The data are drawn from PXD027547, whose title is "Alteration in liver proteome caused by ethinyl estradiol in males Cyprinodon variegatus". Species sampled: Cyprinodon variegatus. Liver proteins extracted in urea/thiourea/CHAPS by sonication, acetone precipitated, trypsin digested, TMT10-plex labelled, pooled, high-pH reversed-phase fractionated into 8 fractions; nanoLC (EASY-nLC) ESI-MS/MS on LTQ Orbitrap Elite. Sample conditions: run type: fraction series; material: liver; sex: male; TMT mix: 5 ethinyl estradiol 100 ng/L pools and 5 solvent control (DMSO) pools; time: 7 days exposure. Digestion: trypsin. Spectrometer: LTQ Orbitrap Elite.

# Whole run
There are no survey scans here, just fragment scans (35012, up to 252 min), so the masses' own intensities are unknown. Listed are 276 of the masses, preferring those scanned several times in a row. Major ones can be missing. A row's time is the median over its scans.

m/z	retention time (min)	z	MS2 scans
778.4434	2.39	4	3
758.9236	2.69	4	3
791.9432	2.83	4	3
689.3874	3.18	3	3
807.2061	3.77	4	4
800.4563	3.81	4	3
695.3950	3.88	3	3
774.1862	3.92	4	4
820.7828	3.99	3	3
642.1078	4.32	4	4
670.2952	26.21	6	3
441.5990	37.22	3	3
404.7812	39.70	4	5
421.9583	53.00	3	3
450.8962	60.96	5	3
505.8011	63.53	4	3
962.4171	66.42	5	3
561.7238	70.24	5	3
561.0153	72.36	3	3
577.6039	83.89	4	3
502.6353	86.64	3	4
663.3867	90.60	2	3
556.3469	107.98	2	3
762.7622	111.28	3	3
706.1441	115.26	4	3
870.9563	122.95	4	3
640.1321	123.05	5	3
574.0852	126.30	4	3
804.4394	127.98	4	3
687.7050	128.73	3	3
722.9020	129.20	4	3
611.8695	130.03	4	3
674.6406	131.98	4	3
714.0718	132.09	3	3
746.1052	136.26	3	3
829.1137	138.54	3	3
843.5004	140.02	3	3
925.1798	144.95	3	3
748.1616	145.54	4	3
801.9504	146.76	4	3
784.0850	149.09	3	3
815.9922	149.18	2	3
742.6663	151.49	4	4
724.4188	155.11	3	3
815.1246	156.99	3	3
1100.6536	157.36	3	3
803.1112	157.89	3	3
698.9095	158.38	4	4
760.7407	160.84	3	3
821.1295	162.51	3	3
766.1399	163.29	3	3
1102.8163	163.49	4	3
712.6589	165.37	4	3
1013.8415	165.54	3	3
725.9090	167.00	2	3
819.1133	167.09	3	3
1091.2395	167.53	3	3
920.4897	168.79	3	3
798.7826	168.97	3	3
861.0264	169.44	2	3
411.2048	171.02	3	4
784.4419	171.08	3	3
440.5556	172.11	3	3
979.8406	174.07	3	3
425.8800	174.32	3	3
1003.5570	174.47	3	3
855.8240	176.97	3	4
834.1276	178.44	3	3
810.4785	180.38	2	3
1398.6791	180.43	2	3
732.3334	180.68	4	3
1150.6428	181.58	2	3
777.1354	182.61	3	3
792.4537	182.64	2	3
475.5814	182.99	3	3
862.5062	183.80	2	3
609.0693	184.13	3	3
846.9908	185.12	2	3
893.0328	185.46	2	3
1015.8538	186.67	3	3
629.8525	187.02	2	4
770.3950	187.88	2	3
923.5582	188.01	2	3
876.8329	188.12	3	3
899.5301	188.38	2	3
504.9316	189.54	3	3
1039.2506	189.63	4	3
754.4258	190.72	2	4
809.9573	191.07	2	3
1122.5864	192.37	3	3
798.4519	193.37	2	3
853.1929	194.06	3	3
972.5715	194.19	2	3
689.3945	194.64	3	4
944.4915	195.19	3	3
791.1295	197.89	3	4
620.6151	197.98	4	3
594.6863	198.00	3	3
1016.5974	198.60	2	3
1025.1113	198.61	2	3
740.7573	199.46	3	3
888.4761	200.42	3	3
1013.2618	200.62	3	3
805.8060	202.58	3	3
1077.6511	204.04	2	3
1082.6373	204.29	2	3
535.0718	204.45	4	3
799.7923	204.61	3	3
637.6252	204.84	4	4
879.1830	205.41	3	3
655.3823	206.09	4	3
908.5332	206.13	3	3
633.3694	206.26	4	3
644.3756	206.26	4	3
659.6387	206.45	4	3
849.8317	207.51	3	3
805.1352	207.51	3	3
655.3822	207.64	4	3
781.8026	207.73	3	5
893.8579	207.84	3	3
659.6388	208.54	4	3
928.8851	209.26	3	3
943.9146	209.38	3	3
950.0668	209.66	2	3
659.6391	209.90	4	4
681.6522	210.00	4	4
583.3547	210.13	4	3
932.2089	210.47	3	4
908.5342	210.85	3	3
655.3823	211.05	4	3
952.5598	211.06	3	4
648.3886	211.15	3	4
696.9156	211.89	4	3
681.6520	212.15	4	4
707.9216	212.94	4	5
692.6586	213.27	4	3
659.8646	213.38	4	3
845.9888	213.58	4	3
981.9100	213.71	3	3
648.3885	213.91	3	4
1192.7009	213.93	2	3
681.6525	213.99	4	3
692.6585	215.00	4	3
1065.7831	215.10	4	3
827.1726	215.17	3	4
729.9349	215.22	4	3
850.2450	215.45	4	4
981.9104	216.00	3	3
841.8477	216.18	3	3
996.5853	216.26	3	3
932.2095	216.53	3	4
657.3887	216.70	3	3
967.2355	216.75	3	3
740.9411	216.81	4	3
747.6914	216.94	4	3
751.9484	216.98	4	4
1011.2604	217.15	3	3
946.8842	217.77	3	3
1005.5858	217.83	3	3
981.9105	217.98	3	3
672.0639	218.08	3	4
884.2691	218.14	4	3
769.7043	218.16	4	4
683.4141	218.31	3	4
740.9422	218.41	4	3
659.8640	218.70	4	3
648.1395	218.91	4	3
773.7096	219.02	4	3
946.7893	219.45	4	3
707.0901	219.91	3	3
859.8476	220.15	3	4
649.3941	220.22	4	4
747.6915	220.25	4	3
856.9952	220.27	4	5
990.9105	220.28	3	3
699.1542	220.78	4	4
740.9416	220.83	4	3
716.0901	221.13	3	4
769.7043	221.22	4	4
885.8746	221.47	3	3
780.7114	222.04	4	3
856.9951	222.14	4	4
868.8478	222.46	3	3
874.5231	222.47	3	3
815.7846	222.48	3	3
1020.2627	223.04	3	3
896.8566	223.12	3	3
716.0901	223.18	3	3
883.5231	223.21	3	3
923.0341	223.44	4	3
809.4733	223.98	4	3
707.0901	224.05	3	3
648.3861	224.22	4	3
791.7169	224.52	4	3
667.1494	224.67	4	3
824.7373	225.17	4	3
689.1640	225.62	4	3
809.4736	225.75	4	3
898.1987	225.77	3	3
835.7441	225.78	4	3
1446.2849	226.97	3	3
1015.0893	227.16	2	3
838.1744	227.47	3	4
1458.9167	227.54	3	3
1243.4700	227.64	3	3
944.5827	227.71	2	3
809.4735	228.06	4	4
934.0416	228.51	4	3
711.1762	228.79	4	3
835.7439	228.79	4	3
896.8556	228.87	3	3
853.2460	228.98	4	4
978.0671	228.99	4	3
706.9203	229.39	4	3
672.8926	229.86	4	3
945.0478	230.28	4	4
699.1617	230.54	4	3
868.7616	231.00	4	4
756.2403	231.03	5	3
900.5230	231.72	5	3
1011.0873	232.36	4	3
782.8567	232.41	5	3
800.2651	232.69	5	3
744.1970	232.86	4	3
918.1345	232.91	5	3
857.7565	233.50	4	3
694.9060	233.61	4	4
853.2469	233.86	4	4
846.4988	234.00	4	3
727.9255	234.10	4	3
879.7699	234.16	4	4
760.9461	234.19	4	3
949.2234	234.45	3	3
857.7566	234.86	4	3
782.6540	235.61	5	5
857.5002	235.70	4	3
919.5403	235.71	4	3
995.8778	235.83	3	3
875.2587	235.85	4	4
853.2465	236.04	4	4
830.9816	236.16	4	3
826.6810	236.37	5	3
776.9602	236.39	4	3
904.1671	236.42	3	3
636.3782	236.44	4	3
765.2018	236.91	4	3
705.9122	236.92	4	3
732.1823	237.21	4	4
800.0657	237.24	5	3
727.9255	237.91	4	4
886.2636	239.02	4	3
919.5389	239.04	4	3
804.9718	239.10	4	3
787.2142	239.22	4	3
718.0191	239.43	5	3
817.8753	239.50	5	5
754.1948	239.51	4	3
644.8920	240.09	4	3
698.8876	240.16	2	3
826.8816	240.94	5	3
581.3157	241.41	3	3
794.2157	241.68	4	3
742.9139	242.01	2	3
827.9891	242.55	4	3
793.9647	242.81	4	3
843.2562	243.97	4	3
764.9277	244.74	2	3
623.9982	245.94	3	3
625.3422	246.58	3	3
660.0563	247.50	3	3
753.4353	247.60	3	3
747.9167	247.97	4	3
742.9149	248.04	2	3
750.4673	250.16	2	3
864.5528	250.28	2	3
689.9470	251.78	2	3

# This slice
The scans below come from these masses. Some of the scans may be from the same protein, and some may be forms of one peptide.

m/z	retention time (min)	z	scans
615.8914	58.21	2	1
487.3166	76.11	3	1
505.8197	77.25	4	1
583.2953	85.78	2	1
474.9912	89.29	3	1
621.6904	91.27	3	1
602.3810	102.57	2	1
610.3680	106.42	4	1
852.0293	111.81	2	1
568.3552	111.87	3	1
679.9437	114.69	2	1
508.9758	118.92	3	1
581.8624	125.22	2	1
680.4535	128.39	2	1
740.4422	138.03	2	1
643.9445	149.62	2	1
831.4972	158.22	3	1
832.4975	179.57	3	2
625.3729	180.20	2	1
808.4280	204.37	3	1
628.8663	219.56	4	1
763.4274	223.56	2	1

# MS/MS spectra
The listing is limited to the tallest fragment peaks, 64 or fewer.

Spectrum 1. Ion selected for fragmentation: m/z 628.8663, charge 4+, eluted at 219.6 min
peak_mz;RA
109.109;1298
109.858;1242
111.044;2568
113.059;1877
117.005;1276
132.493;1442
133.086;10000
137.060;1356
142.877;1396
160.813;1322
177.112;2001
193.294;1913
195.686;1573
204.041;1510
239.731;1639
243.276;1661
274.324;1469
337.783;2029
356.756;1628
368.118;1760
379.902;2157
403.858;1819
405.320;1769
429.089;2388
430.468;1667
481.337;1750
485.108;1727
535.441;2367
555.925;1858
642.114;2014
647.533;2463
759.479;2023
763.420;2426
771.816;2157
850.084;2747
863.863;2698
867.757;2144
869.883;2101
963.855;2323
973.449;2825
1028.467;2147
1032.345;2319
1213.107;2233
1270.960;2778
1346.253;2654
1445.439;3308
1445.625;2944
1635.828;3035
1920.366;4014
Annotated peaks: no ion series assigned
Possible sequences: unidentified

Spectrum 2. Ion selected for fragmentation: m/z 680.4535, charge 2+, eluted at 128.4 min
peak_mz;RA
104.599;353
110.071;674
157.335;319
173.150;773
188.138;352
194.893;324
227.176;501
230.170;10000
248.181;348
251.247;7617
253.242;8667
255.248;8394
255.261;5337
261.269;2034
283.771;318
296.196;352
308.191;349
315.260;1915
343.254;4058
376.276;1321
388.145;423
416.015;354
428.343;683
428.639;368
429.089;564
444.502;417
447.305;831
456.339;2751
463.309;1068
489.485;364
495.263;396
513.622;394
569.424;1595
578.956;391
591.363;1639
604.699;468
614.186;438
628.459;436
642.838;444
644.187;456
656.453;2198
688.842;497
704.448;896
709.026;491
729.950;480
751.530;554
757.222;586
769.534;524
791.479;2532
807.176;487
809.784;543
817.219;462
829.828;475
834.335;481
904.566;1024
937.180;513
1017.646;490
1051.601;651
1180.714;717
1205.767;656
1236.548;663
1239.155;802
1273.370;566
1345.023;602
Annotated peaks:
y(1) +K[+229.1629]: 376.276
y(2) +S: 463.309
y(3) +Q: 591.363
y(4) +L: 704.448
y(5) +S: 791.479
y(6) +L: 904.566
y(7) +I: 1017.646
b(1) +[+229.1629]-L: 343.254
b(2) +I: 456.339
b(3) +L: 569.424
b(4) +S: 656.453
b(5) +L: 769.534
b(5)-H2O: 751.530
a(1): 315.260
a(2): 428.343
a(4): 628.459
intact tag: 230.170
Possible sequences:
  [+229.1629]-LILSLQSK[+229.1629] (high, 99%)
Protein: Cytochrome P450, family 3, subfamily A, polypeptide 65 (A0A3Q2G4F2)

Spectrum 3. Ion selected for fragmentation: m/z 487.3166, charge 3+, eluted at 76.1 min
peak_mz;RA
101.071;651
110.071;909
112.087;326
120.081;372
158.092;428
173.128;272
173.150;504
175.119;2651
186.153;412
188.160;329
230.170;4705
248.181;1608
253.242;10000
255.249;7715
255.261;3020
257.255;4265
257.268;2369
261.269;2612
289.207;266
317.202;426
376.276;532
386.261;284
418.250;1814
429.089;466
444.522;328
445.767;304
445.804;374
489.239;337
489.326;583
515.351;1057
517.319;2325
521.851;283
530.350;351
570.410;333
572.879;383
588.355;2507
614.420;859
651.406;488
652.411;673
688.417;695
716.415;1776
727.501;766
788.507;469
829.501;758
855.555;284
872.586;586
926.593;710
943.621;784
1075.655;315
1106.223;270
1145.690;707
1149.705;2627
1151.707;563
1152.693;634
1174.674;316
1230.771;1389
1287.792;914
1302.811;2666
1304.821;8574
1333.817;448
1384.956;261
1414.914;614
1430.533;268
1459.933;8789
Annotated peaks:
y(1) +R: 175.119
y(5): 872.586
y(6) +A: 943.621
y(7) 2+ +V: 521.851
b(1) +[+229.1629]-S: 317.202
b(2) +T: 418.250
b(3) +V: 517.319
b(4) +A: 588.355
b(5) +Q: 716.415
b(6) +L: 829.501
y(1)-NH3: 158.092
y(2)-NH3: 515.351
y(3)-NH3: 614.420
y(4)-NH3: 727.501
y(5)-NH3: 855.555
y(6)-NH3: 926.593
a(1): 289.207
a(3): 489.326
a(5): 688.417
precursor: 1459.933
Imm-Q: 101.071
Imm-R-NH3: 112.087
intact tag: 230.170
Possible sequences:
  [+229.1629]-STVAQLVK[+229.1629]R (high, 99%)
Protein: ATP synthase subunit alpha (A0A3Q2G3Z7)

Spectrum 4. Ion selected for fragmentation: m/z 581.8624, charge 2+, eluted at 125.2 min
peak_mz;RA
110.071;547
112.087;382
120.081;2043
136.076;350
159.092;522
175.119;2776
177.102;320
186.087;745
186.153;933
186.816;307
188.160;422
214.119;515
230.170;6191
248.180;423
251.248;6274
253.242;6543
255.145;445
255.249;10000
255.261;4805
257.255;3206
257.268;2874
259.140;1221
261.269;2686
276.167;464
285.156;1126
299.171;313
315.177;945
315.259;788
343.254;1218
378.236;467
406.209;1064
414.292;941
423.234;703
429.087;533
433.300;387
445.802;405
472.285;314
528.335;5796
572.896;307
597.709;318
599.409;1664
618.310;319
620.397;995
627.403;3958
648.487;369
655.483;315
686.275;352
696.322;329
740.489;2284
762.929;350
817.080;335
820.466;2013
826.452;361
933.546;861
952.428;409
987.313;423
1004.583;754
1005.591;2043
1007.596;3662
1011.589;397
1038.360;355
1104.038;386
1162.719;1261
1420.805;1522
Annotated peaks:
y(1) +R: 175.119
y(2) +T: 276.167
y(3) +F: 423.234
y(7): 820.466
b(1) +[+229.1629]-L: 343.254
b(2) +A: 414.292
b(3) +N: 528.335
b(4) +V: 627.403
b(5) +L: 740.489
y(2)-NH3: 259.140
y(3)-NH3: 406.209
a(1): 315.259
a(4): 599.409
precursor: 1162.719
internal ANV: 285.156
Imm-R-NH3: 112.087
Imm-F: 120.081
intact tag: 230.170
Possible sequences:
  [+229.1629]-LANVLFTR (high, 99%)
Protein: Retinol dehydrogenase 12-like (A0A3Q2E8M3)

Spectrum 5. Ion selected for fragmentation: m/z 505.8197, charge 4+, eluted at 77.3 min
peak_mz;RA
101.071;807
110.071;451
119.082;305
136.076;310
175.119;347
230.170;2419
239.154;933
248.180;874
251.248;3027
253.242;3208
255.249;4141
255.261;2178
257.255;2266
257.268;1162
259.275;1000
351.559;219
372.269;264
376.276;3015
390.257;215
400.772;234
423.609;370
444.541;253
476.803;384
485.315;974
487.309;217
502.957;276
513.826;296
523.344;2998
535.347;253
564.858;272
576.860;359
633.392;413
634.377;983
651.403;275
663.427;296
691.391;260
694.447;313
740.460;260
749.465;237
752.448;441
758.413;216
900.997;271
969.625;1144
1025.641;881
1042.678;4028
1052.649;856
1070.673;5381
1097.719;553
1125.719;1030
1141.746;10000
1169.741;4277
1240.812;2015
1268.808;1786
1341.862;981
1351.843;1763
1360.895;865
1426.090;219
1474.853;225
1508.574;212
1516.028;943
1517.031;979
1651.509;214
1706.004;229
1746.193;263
Annotated peaks:
y(1) +K[+229.1629]: 376.276
y(2) +F: 523.344
y(3) +Q: 651.403
y(4) +T: 752.448
b(2) 2+ +[+229.1629]-K[+229.1629]R: 372.269
b(4) +PE: 969.625
b(4) 2+: 485.315
b(5) +T: 1070.673
b(6) +V: 1169.741
b(7) +V: 1268.808
b(7) 3+: 423.609
b(9) 2+ +TQ: 749.465
y(3)-H2O: 633.392
y(3)-NH3: 634.377
b(4)-NH3 2+: 476.803
b(6)-NH3 2+: 576.860
b(8)-H2O: 1351.843
b(9)-H2O 2+: 740.460
a(5): 1042.678
a(6): 1141.746
a(7): 1240.812
Imm-Q: 101.071
intact tag: 230.170
Possible sequences:
  [+229.1629]-K[+229.1629]RPETVVTQFK[+229.1629] (high, 99%)
Protein: Unconventional myosin-Ih-like (A0A3Q2GQN8)

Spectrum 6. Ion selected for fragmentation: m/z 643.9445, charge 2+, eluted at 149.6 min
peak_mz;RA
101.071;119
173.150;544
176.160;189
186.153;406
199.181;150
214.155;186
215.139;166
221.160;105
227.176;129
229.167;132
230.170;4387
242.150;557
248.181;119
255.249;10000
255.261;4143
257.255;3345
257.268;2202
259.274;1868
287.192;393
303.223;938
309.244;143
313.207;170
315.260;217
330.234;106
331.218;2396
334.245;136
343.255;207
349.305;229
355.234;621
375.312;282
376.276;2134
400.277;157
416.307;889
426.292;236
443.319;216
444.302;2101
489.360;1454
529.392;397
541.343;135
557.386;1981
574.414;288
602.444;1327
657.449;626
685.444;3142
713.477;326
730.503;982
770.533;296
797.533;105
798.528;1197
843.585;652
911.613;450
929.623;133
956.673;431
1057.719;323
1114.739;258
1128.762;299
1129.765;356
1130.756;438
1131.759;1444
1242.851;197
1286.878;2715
Annotated peaks:
y(1) +K[+229.1629]: 376.276
y(2) +L: 489.360
y(3) +L: 602.444
y(4) +Q: 730.503
y(5) +L: 843.585
y(6) +L: 956.673
b(1) +[+229.1629]-T: 331.218
b(2) +L: 444.302
b(3) +L: 557.386
b(4) +Q: 685.444
b(5) +L: 798.528
b(6) +L: 911.613
y(4)-NH3: 713.477
b(2)-H2O: 426.292
a(1): 303.223
a(2): 416.307
a(3): 529.392
a(4): 657.449
a(5): 770.533
precursor: 1286.878
internal LLQ: 355.234
Imm-Q: 101.071
intact tag: 230.170
Possible sequences:
  [+229.1629]-TLLQLLK[+229.1629] (fairly high, 95%)
Protein: Hypoxanthine phosphoribosyltransferase (A0A3Q2G286)

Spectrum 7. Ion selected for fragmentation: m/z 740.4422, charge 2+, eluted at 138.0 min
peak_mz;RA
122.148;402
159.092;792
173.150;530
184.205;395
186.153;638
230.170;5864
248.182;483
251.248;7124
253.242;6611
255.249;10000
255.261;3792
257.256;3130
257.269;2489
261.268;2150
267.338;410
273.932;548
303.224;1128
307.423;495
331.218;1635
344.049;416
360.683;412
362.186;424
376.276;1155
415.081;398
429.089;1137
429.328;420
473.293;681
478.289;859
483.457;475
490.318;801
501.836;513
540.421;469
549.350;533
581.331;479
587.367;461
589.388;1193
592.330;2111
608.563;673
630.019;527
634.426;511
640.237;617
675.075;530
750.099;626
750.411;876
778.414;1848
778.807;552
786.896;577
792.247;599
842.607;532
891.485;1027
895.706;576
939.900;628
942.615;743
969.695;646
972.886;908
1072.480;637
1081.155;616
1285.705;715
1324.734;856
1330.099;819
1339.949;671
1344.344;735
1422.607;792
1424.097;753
Annotated peaks:
y(1) +K[+229.1629]: 376.276
y(2) +N: 490.318
y(3) +V: 589.388
b(1) +[+229.1629]-T: 331.218
b(2) +F: 478.289
b(3) +N: 592.330
b(4) +W: 778.414
b(5) +L: 891.485
y(2)-NH3: 473.293
a(1): 303.224
a(4): 750.411
Imm-W: 159.092
intact tag: 230.170
Possible sequences:
  [+229.1629]-TFNWLVNK[+229.1629] (fairly high, 95%)
Protein: Unconventional myosin-Ih-like (A0A3Q2GQN8)

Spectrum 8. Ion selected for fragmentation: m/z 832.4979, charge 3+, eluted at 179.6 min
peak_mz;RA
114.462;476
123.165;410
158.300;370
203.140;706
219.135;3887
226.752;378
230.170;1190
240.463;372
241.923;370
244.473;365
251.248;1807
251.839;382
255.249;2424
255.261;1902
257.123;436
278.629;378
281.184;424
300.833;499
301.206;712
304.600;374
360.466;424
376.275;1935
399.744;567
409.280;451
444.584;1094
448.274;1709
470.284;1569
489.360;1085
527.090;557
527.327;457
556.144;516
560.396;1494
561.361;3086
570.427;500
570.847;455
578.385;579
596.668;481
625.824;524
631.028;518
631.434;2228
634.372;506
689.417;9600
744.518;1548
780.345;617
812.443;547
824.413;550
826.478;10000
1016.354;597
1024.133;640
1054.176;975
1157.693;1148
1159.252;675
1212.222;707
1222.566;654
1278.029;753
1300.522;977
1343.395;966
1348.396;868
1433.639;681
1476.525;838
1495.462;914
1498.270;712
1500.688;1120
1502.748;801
Annotated peaks:
y(1) +K[+229.1629]: 376.275
y(2) +I: 489.360
y(3) +A: 560.396
y(4) +A: 631.434
y(5) +L: 744.518
b(1) +[+229.1629]-A: 301.206
b(2) +F: 448.274
b(3) +L: 561.361
b(4) +Q: 689.417
b(5) +H: 826.478
b(6) 2+ +I: 470.284
b(9) 2+ +LSQ: 634.372
internal QQ: 257.123
intact tag: 230.170
Possible sequences:
  [+229.1629]-AFLQHILSQQQDLLAAIK[+229.1629] (high, 99%)
Protein: ATP synthase subunit alpha (A0A3Q2G3Z7)

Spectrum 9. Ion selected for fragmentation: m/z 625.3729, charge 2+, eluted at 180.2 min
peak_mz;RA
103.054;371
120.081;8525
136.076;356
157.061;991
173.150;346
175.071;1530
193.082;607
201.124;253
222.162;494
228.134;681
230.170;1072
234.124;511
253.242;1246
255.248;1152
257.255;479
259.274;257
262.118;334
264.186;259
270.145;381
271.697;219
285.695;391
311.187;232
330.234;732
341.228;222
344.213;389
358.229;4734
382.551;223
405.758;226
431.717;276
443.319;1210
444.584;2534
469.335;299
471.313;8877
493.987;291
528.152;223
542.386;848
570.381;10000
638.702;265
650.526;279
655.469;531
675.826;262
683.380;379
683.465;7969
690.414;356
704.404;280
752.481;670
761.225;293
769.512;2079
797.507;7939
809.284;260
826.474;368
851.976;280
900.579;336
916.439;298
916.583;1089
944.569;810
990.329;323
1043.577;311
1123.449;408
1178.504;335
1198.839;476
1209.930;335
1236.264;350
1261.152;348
Annotated peaks:
y(2) +SS: 193.082
b(1) +[+229.1629]-Q: 358.229
b(2) +I: 471.313
b(3) +V: 570.381
b(4) +L: 683.465
b(5) +N: 797.507
b(6) +F: 944.569
y(2)-H2O: 175.071
a(1): 330.234
a(2): 443.319
a(3): 542.386
a(4): 655.469
a(5): 769.512
a(6): 916.583
internal LS: 201.124
internal LN: 228.134
internal NF-CO: 234.124
internal NF: 262.118
Imm-F: 120.081
intact tag: 230.170
Possible sequences:
  [+229.1629]-QIVLNFLSS (high, 99%)
Protein: ATP synthase subunit alpha (A0A3Q2G3Z7)

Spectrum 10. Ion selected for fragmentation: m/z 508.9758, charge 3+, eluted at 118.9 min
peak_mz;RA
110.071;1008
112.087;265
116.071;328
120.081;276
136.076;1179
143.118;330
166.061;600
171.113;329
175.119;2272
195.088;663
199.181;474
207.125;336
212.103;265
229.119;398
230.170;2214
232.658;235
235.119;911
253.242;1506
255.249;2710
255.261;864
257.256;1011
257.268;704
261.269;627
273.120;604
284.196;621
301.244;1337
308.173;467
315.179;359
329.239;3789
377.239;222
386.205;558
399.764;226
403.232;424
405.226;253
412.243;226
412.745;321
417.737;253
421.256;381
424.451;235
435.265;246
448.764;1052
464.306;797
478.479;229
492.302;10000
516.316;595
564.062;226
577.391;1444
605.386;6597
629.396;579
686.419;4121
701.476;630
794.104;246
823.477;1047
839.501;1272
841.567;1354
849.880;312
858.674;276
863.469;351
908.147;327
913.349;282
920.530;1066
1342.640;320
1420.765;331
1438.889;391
Annotated peaks:
y(1) +R: 175.119
y(3) +LD: 403.232
y(4) +I: 516.316
y(5) +L: 629.396
y(6) +G: 686.419
y(7) +H: 823.477
y(7) 2+: 412.243
y(8) +P: 920.530
b(1) +[+229.1629]-V: 329.239
b(2) +Y: 492.302
b(3) +I: 605.386
b(5) +PH: 839.501
b(6) 2+ +G: 448.764
y(2)-NH3: 273.120
y(3)-NH3: 386.205
a(1): 301.244
a(2): 464.306
a(3): 577.391
internal GL-CO: 143.118
internal GL: 171.113
internal HG: 195.088
internal PH-CO: 207.125
internal LD: 229.119
internal PH: 235.119
internal GLI: 284.196
internal HGL: 308.173
internal IPHG: 405.226
internal HGLI: 421.256
Imm-H: 110.071
Imm-R-NH3: 112.087
Imm-Y: 136.076
intact tag: 230.170
Possible sequences:
  [+229.1629]-VYIPHGLILDR (high, 99%)
Protein: Hypoxanthine phosphoribosyltransferase (A0A3Q2G286)

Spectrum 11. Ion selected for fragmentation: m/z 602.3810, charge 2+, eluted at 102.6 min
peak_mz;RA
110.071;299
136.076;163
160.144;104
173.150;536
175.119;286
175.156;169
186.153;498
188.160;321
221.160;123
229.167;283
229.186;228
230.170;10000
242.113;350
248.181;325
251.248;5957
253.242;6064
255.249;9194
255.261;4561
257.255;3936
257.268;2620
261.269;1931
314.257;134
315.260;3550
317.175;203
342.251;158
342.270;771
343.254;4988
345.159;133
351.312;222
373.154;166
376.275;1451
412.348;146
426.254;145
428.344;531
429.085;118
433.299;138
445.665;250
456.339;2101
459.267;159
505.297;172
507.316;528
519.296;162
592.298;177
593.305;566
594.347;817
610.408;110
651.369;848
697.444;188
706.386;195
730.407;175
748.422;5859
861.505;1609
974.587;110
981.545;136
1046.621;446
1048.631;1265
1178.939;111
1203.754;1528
Annotated peaks:
y(1) +K[+229.1629]: 376.275
y(2) +M: 507.316
y(3) +S: 594.347
y(4) +G: 651.369
y(5) +P: 748.422
y(6) +L: 861.505
b(1) +[+229.1629]-I: 343.254
b(2) +L: 456.339
b(4) +PG: 610.408
b(5) +S: 697.444
y(5)-H2O: 730.407
a(1): 315.260
a(2): 428.344
precursor: 1203.754
internal PGS: 242.113
internal PGSM: 373.154
intact tag: 230.170
Possible sequences:
  [+229.1629]-ILPGSMK[+229.1629] (high, 99%)
Protein: Alanine--tRNA ligase (AARS, A0A3Q2FR60)

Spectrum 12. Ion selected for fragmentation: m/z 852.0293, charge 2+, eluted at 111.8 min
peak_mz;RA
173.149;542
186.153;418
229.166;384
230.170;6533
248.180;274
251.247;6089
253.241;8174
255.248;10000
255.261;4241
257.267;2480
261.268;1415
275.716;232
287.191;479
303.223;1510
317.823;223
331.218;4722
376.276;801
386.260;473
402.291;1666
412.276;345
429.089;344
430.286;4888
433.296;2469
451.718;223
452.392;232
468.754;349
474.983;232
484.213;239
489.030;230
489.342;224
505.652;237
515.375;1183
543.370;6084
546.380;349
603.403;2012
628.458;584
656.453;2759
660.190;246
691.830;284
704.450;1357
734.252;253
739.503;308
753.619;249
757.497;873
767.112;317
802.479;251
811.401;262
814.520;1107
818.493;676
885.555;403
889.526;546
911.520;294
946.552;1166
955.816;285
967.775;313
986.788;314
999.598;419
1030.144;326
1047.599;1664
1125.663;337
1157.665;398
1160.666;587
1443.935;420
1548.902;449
Annotated peaks:
y(1) +K[+229.1629]: 376.276
y(2) +G: 433.296
y(3) +I: 546.380
y(4) +G: 603.403
y(5) +T: 704.450
y(6) +N: 818.493
y(7) +A: 889.526
y(8) +G: 946.552
y(9) +T: 1047.599
b(1) +[+229.1629]-T: 331.218
b(2) +V: 430.286
b(3) +L: 543.370
b(4) +I: 656.453
b(5) +T: 757.497
b(6) +G: 814.520
b(7) +A: 885.555
b(8) +N: 999.598
b(10) +TG: 1157.665
b(2)-H2O: 412.276
a(1): 303.223
a(2): 402.291
a(3): 515.375
a(4): 628.458
intact tag: 230.170
Possible sequences:
  [+229.1629]-TVLITGANTGIGK[+229.1629] (fairly high, 85%)
  [+229.1629]-TVIITGANTGIGK[+229.1629] (very low, 15%)
Protein: Retinol dehydrogenase 12-like (A0A3Q2E8M3)

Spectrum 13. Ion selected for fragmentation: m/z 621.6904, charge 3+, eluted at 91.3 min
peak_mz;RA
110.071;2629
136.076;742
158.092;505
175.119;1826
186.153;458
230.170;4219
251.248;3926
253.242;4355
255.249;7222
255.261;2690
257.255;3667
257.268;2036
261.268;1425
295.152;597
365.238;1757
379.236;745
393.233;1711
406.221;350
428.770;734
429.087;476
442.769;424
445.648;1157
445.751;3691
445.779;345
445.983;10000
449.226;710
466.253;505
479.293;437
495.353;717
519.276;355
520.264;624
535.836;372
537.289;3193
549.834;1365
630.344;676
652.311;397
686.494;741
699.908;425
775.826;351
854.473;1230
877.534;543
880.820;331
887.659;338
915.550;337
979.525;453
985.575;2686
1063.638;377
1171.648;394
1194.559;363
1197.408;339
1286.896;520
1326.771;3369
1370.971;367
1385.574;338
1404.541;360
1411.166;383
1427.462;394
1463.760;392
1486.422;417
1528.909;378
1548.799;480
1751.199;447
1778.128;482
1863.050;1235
Annotated peaks:
y(1) +R: 175.119
b(1) +[+229.1629]-Y: 393.233
b(12): 1528.909
y(1)-NH3: 158.092
a(1): 365.238
precursor: 1863.050
Imm-H: 110.071
Imm-Y: 136.076
intact tag: 230.170
Possible sequences:
  [+229.1629]-YAHALVFGILLTC[+57.0215]R (very low, 25%)
  [+229.1629]-MSSRVLLRQQLM[+15.9949]R (very low, 10%)
Protein: Novel acetylcholine receptor chaperone (A0A3Q2CH85), if the peptide is right

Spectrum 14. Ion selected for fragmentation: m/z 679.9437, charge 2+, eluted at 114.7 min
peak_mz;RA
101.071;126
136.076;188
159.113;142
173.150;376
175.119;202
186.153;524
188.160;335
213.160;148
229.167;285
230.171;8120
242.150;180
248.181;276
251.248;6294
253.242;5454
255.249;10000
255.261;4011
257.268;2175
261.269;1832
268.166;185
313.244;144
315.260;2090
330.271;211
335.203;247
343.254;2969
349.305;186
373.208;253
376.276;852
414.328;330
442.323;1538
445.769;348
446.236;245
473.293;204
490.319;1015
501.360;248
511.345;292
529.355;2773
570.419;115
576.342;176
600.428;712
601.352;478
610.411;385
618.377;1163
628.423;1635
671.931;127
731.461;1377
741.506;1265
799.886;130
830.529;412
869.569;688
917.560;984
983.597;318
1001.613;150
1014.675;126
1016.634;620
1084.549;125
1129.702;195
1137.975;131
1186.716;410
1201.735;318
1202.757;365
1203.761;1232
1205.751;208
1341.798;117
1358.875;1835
Annotated peaks:
y(1) +K[+229.1629]: 376.276
y(2) +N: 490.319
y(3) +Q: 618.377
y(4) +L: 731.461
y(5) +V: 830.529
y(6) +S: 917.560
y(7) +V: 1016.634
b(1) +[+229.1629]-L: 343.254
b(2) +V: 442.323
b(3) +S: 529.355
b(4) +V: 628.423
b(5) +L: 741.506
b(6) +Q: 869.569
y(2)-NH3: 473.293
y(3)-NH3: 601.352
b(3)-H2O: 511.345
b(4)-H2O: 610.411
a(1): 315.260
a(2): 414.328
a(3): 501.360
a(4): 600.428
precursor: 1358.875
Imm-Q: 101.071
intact tag: 230.171
Possible sequences:
  [+229.1629]-LVSVLQNK[+229.1629] (high, 99%)
Protein: Alanine--tRNA ligase (AARS, A0A3Q2FR60)

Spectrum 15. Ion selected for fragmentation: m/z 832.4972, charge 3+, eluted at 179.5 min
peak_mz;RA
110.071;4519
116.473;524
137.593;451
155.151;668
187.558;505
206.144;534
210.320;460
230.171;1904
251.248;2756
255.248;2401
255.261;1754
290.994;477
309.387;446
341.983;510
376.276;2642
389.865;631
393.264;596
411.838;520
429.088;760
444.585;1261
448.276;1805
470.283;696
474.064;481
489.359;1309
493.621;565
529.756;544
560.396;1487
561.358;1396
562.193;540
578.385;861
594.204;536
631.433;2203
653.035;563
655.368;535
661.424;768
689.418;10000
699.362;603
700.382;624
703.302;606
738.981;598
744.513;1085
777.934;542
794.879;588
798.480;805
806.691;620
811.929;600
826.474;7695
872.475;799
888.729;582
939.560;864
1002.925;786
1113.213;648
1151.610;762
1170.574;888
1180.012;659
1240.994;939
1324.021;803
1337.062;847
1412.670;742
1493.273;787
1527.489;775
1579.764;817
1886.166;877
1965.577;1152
Same precursor as scan 8 and at about the same time. The peaks in common include scan 8's b(4), b(5), b(6) 2+, y(1), y(2), y(3), y(4) and y(5).
Annotated peaks:
y(1) +K[+229.1629]: 376.276
y(2) +I: 489.359
y(3) +A: 560.396
y(4) +A: 631.433
y(5) +L: 744.513
b(2) +[+229.1629]-AF: 448.276
b(3) +L: 561.358
b(4) +Q: 689.418
b(5) +H: 826.474
b(6) +I: 939.560
b(6) 2+: 470.283
a(4): 661.424
a(5): 798.480
Imm-H: 110.071
intact tag: 230.171
Possible sequences:
  [+229.1629]-AFLQHILSQQQDLLAAIK[+229.1629] (high, 99%)
Protein: ATP synthase subunit alpha (A0A3Q2G3Z7)

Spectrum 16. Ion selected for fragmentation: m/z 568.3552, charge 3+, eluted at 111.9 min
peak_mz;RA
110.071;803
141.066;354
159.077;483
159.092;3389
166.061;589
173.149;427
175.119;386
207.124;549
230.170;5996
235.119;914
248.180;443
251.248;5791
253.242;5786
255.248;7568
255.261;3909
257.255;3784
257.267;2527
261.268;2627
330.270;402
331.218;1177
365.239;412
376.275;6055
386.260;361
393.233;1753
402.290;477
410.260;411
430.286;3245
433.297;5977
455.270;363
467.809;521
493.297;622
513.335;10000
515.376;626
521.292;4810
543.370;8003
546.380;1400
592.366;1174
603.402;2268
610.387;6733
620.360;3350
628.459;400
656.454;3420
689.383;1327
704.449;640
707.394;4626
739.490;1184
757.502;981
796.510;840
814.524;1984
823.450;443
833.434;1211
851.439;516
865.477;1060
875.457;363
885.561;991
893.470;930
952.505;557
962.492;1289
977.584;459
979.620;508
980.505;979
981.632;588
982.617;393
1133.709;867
Same neutral mass as scan 12, at another charge and at about the same time. Recurring here: scan 12's b(5), b(6), b(7), y(1), y(2), y(3), y(4) and y(5).
Annotated peaks:
y(1) +K[+229.1629]: 376.275
y(2) +G: 433.297
y(3) +I: 546.380
y(4) +G: 603.402
y(5) +T: 704.449
b(1) +[+229.1629]-T: 331.218
b(2) +V: 430.286
b(3) +L: 543.370
b(4) +I: 656.454
b(5) +T: 757.502
b(6) +G: 814.524
b(7) +A: 885.561
b(5)-H2O: 739.490
b(6)-H2O: 796.510
a(2): 402.290
a(3): 515.376
a(4): 628.459
intact tag: 230.170
Possible sequences:
  [+229.1629]-TVLITGANTGIGK[+229.1629] (fairly high, 85%)
  [+229.1629]-TVIITGANTGIGK[+229.1629] (very low, 15%)
Protein: Retinol dehydrogenase 12-like (A0A3Q2E8M3)
Further peaks fit a co-eluting peptide: [+229.1629]-YQVSWSLPHK[+229.1629] (3+), giving y(2) 513.335, b(2) 521.292, y(3) 610.387, b(3) 620.360, b(4) 707.394, b(5) 893.470, b(6) 980.505

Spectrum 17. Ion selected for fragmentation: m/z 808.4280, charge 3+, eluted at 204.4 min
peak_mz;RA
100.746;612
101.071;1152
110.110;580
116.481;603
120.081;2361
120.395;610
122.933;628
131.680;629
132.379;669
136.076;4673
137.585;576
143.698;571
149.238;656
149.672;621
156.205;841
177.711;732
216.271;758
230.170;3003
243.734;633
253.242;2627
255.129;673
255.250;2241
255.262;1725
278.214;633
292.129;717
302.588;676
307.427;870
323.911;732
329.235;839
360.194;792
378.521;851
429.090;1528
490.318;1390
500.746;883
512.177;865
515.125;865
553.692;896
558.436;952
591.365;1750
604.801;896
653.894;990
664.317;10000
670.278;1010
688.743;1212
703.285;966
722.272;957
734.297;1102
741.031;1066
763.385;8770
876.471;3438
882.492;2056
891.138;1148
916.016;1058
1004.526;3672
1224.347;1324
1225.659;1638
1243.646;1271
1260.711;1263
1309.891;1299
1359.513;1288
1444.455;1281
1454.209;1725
Annotated peaks:
y(2) +NK[+229.1629]: 490.318
y(3) +T: 591.365
y(5) +YQ: 882.492
b(4): 664.317
b(5) +V: 763.385
b(6) +L: 876.471
b(7) +Q: 1004.526
internal QY: 292.129
Imm-Q: 101.071
Imm-F: 120.081
Imm-Y: 136.076
intact tag: 230.170
Possible sequences:
  [+229.1629]-SMTDVLQYFLNYQTNK[+229.1629] (fairly high, 90%)
Protein: Cytochrome P450, family 3, subfamily A, polypeptide 65 (A0A3Q2G4F2)

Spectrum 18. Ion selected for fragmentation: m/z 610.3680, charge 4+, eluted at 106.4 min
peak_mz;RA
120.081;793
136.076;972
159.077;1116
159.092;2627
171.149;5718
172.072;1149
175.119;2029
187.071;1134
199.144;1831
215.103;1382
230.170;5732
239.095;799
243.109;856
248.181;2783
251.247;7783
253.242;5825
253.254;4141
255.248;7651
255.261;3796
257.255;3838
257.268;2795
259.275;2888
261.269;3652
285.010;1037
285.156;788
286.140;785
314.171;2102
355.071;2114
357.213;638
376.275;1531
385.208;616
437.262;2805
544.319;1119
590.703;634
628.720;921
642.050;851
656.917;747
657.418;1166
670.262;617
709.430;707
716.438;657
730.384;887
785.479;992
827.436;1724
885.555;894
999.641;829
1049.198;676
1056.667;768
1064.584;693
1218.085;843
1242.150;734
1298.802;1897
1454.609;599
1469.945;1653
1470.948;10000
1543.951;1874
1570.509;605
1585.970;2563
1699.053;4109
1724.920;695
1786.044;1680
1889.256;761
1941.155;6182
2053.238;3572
Annotated peaks:
y(1) +R: 175.119
y(7): 999.641
y(8) +G: 1056.667
y(10) +GK[+229.1629]: 1470.948
y(11) +D: 1585.970
y(12) +I: 1699.053
y(13) 2+ +A: 885.555
y(13) 3+: 590.703
y(14) 3+ +N: 628.720
y(15) +G: 1941.155
b(2) +VV: 199.144
b(3) +D: 314.171
b(4) +A: 385.208
a(2): 171.149
a(4): 357.213
internal GNA: 243.109
internal LGN: 285.156
internal VDA: 286.140
intact tag: 230.170
Possible sequences:
  VVDALGNAIDGK[+229.1629]GPLGSK[+229.1629]IR (high, 99%)
Protein: ATP synthase subunit alpha (A0A3Q2G3Z7)

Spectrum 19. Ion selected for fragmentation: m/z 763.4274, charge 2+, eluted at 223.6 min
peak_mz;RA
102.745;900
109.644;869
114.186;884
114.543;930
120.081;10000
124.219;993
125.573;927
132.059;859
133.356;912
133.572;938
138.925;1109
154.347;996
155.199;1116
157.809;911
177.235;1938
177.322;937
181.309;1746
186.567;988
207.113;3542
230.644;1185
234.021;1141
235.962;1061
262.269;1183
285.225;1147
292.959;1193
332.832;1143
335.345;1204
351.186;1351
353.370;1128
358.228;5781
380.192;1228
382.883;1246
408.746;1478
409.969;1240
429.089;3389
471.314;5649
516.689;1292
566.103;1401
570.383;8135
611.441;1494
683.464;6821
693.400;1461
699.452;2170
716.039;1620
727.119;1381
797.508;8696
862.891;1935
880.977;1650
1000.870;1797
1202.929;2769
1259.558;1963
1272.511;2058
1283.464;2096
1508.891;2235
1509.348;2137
Compared with scan 9, this peptide measures about 276.11 Da heavier. Recurring here: that scan's b(1), b(2), b(3), b(4) and b(5).
Annotated peaks:
b(1) +[+229.1629]-Q: 358.228
b(2) +I: 471.314
b(3) +V: 570.383
b(4) +L: 683.464
b(5) +N: 797.508
Imm-F: 120.081
Possible sequences:
  [+229.1629]-QIVLNFLSSFE (fairly high, 95%)
Protein: ATP synthase subunit alpha (A0A3Q2G3Z7)

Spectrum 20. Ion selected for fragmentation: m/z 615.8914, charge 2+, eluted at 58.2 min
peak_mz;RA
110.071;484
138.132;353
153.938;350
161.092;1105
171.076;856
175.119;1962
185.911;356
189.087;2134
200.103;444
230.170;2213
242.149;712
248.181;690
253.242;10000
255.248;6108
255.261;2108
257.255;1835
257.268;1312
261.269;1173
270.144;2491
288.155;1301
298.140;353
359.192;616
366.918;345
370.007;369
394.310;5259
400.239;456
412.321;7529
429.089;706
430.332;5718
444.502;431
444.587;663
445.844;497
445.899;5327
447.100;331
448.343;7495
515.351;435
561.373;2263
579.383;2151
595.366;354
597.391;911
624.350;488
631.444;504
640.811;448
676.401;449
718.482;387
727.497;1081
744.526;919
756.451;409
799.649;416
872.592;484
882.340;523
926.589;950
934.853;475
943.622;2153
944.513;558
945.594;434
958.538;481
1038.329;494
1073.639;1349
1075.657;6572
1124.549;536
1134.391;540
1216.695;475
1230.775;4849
Compared with scan 3, the neutral mass is about 229.16 Da lighter. Recurring here: that scan's y(1), y(5) and y(6). Shifted by that mass: scan 3's b(2) to 189.087, b(3) to 288.155, b(4) to 359.192.
Annotated peaks:
y(1) +R: 175.119
y(3) +VK[+229.1629]: 631.444
y(4) +L: 744.526
y(5) +Q: 872.592
y(6) +A: 943.622
b(2) +ST: 189.087
b(3) +V: 288.155
b(4) +A: 359.192
y(2)-NH3: 515.351
y(4)-NH3: 727.497
y(6)-NH3: 926.589
b(2)-H2O: 171.076
b(3)-H2O: 270.144
a(2): 161.092
precursor: 1230.775
intact tag: 230.170
Possible sequences:
  STVAQLVK[+229.1629]R (high, 99%)
Protein: ATP synthase subunit alpha (A0A3Q2G3Z7)

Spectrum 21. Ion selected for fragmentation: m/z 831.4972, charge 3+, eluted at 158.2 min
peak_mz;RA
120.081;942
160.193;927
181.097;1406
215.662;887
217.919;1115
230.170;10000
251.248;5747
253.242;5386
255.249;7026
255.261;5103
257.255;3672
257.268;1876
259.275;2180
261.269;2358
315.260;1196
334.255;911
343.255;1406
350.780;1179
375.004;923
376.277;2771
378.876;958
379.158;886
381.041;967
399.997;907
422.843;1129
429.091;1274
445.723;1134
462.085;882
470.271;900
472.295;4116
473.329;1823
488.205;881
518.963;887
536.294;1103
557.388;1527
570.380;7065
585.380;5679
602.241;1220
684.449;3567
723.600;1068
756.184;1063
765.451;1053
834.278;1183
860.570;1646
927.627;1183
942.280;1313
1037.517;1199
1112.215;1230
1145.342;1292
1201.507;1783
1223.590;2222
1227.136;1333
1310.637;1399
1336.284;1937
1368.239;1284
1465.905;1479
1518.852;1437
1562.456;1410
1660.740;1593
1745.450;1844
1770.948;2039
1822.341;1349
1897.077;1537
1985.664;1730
Annotated peaks:
y(1) +K[+229.1629]: 376.277
y(2) +P: 473.329
y(3) +P: 570.380
y(4) +K[+229.1629]: 927.627
b(1) +[+229.1629]-I: 343.255
b(2) +E: 472.295
b(3) +I: 585.380
b(4) +V: 684.449
a(1): 315.260
a(3): 557.388
internal YPFK[+229.1629]: 765.451
Imm-F: 120.081
intact tag: 230.170
Possible sequences:
  [+229.1629]-IEIVFPTEYPFK[+229.1629]PPK[+229.1629] (high, 99%)
Protein: E2 ubiquitin-conjugating enzyme (A0A3Q2ECQ2)

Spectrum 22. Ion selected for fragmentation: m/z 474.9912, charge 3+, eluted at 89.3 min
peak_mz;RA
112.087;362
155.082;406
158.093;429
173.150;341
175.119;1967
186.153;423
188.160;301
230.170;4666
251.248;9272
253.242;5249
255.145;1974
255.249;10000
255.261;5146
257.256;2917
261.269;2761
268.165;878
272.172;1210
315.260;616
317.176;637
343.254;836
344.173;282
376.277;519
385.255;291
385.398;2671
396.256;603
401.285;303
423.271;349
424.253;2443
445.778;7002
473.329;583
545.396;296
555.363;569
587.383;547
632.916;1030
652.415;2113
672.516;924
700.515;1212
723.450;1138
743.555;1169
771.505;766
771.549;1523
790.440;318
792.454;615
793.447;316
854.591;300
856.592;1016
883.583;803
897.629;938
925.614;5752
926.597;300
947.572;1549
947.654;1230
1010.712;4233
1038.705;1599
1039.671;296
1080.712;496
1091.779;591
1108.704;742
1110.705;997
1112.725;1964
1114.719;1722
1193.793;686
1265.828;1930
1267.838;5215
Annotated peaks:
y(1) +R: 175.119
y(2) +P: 272.172
y(3) +I: 385.255
y(5) +GI: 555.363
y(6) +P: 652.415
y(7) +A: 723.450
y(8) +K[+229.1629]: 1080.712
b(1) +[+229.1629]-L: 343.254
b(2) +K[+229.1629]: 700.515
b(3) +A: 771.549
b(5) +PG: 925.614
b(6) +I: 1038.705
y(1)-NH3: 158.093
y(2)-NH3: 255.145
a(1): 315.260
a(2): 672.516
a(3): 743.555
a(5): 897.629
a(6): 1010.712
internal PGI: 268.165
Imm-R-NH3: 112.087
intact tag: 230.170
Possible sequences:
  [+229.1629]-LK[+229.1629]APGIIPR (high, 99%)
Protein: ATP synthase subunit alpha (A0A3Q2G3Z7)

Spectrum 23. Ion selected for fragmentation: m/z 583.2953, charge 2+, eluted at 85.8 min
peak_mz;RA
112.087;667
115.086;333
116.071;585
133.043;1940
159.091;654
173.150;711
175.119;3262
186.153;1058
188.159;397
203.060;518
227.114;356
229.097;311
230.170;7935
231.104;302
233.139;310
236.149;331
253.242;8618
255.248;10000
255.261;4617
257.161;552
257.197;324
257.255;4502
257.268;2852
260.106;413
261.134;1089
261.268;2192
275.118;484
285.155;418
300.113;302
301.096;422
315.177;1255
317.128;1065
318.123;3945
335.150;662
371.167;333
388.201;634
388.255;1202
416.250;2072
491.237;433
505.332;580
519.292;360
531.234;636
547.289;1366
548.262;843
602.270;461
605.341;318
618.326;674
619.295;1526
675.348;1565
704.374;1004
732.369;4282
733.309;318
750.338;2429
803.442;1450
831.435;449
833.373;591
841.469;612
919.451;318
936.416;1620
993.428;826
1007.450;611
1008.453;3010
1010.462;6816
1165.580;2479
Annotated peaks:
y(1) +R: 175.119
y(2) +C[+57.0215]: 335.150
y(4) +GV: 491.237
y(5) +G: 548.262
y(6) +A: 619.295
y(7) +M: 750.338
b(1) +[+229.1629]-W: 416.250
b(2) +M: 547.289
b(3) +A: 618.326
b(4) +G: 675.348
b(5) +G: 732.369
b(6) +V: 831.435
y(2)-NH3: 318.123
y(5)-NH3: 531.234
y(6)-NH3: 602.270
y(7)-NH3: 733.309
a(1): 388.255
a(2): 519.292
a(5): 704.374
a(6): 803.442
precursor: 1165.580
internal MAG: 260.106
internal AGGV: 285.155
internal GVC[+57.0215]: 317.128
Imm-R-NH3: 112.087
Imm-C(cam): 133.043
Imm-W: 159.091
intact tag: 230.170
Possible sequences:
  [+229.1629]-WMAGGVC[+57.0215]R (high, 99%)
Protein: Retinol dehydrogenase 12-like (A0A3Q2E8M3)

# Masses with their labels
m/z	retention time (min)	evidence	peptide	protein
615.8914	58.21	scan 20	STVAQLVK[+229.1629]R	ATP synthase subunit alpha (A0A3Q2G3Z7)
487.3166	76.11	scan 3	[+229.1629]-STVAQLVK[+229.1629]R	ATP synthase subunit alpha (A0A3Q2G3Z7)
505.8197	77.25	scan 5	[+229.1629]-K[+229.1629]RPETVVTQFK[+229.1629]	Unconventional myosin-Ih-like (A0A3Q2GQN8)
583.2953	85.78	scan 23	[+229.1629]-WMAGGVC[+57.0215]R	Retinol dehydrogenase 12-like (A0A3Q2E8M3)
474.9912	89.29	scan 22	[+229.1629]-LK[+229.1629]APGIIPR	ATP synthase subunit alpha (A0A3Q2G3Z7)
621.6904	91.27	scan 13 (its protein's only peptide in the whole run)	[+229.1629]-YAHALVFGILLTC[+57.0215]R (only a guess)	Novel acetylcholine receptor chaperone (A0A3Q2CH85), if the peptide is right (rests on one peptide)
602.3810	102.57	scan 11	[+229.1629]-ILPGSMK[+229.1629]	AARS
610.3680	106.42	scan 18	VVDALGNAIDGK[+229.1629]GPLGSK[+229.1629]IR	ATP synthase subunit alpha (A0A3Q2G3Z7)
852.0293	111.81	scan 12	[+229.1629]-TVLITGANTGIGK[+229.1629]	Retinol dehydrogenase 12-like (A0A3Q2E8M3)
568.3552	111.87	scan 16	[+229.1629]-TVLITGANTGIGK[+229.1629]	Retinol dehydrogenase 12-like (A0A3Q2E8M3)
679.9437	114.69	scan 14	[+229.1629]-LVSVLQNK[+229.1629]	AARS
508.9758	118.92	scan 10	[+229.1629]-VYIPHGLILDR	Hypoxanthine phosphoribosyltransferase (A0A3Q2G286)
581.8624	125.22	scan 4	[+229.1629]-LANVLFTR	Retinol dehydrogenase 12-like (A0A3Q2E8M3)
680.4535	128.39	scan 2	[+229.1629]-LILSLQSK[+229.1629]	Cytochrome P450, family 3, subfamily A, polypeptide 65 (A0A3Q2G4F2)
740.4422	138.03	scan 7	[+229.1629]-TFNWLVNK[+229.1629]	Unconventional myosin-Ih-like (A0A3Q2GQN8)
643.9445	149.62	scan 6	[+229.1629]-TLLQLLK[+229.1629]	Hypoxanthine phosphoribosyltransferase (A0A3Q2G286)
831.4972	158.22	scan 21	[+229.1629]-IEIVFPTEYPFK[+229.1629]PPK[+229.1629]	E2 ubiquitin-conjugating enzyme (A0A3Q2ECQ2)
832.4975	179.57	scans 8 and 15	[+229.1629]-AFLQHILSQQQDLLAAIK[+229.1629]	ATP synthase subunit alpha (A0A3Q2G3Z7)
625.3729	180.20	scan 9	[+229.1629]-QIVLNFLSS	ATP synthase subunit alpha (A0A3Q2G3Z7)
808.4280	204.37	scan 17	[+229.1629]-SMTDVLQYFLNYQTNK[+229.1629]	Cytochrome P450, family 3, subfamily A, polypeptide 65 (A0A3Q2G4F2)
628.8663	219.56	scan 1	unknown	-
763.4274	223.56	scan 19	[+229.1629]-QIVLNFLSSFE	ATP synthase subunit alpha (A0A3Q2G3Z7)

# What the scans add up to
- Scans 2 and 17: 2 peptides of Cytochrome P450, family 3, subfamily A, polypeptide 65 (A0A3Q2G4F2). These scans cover residues 65-72 and 174-189 of its 413 residues.
- Scans 3, 8, 9, 15, 18, 19, 20 and 22: 6 peptides of ATP synthase subunit alpha (A0A3Q2G3Z7). These scans cover residues 149-168, 173-181, 253-261, 509-526 and 541-551 of its 551 residues.
- Scans 4, 12, 16 and 23: 3 peptides of Retinol dehydrogenase 12-like (A0A3Q2E8M3). These scans cover residues 34-41, 50-62 and 214-221 of its 331 residues.
- Scans 5 and 7: 2 peptides of Unconventional myosin-Ih-like (A0A3Q2GQN8). These scans cover residues 384-391 and 585-595 of its 1047 residues.
- Scans 6 and 10: 2 peptides of Hypoxanthine phosphoribosyltransferase (A0A3Q2G286). These scans cover residues 35-45 and 145-151 of its 218 residues.
- Scans 11 and 14: 2 peptides of Alanine--tRNA ligase (AARS, A0A3Q2FR60). These scans cover residues 15-21 and 96-103 of its 815 residues.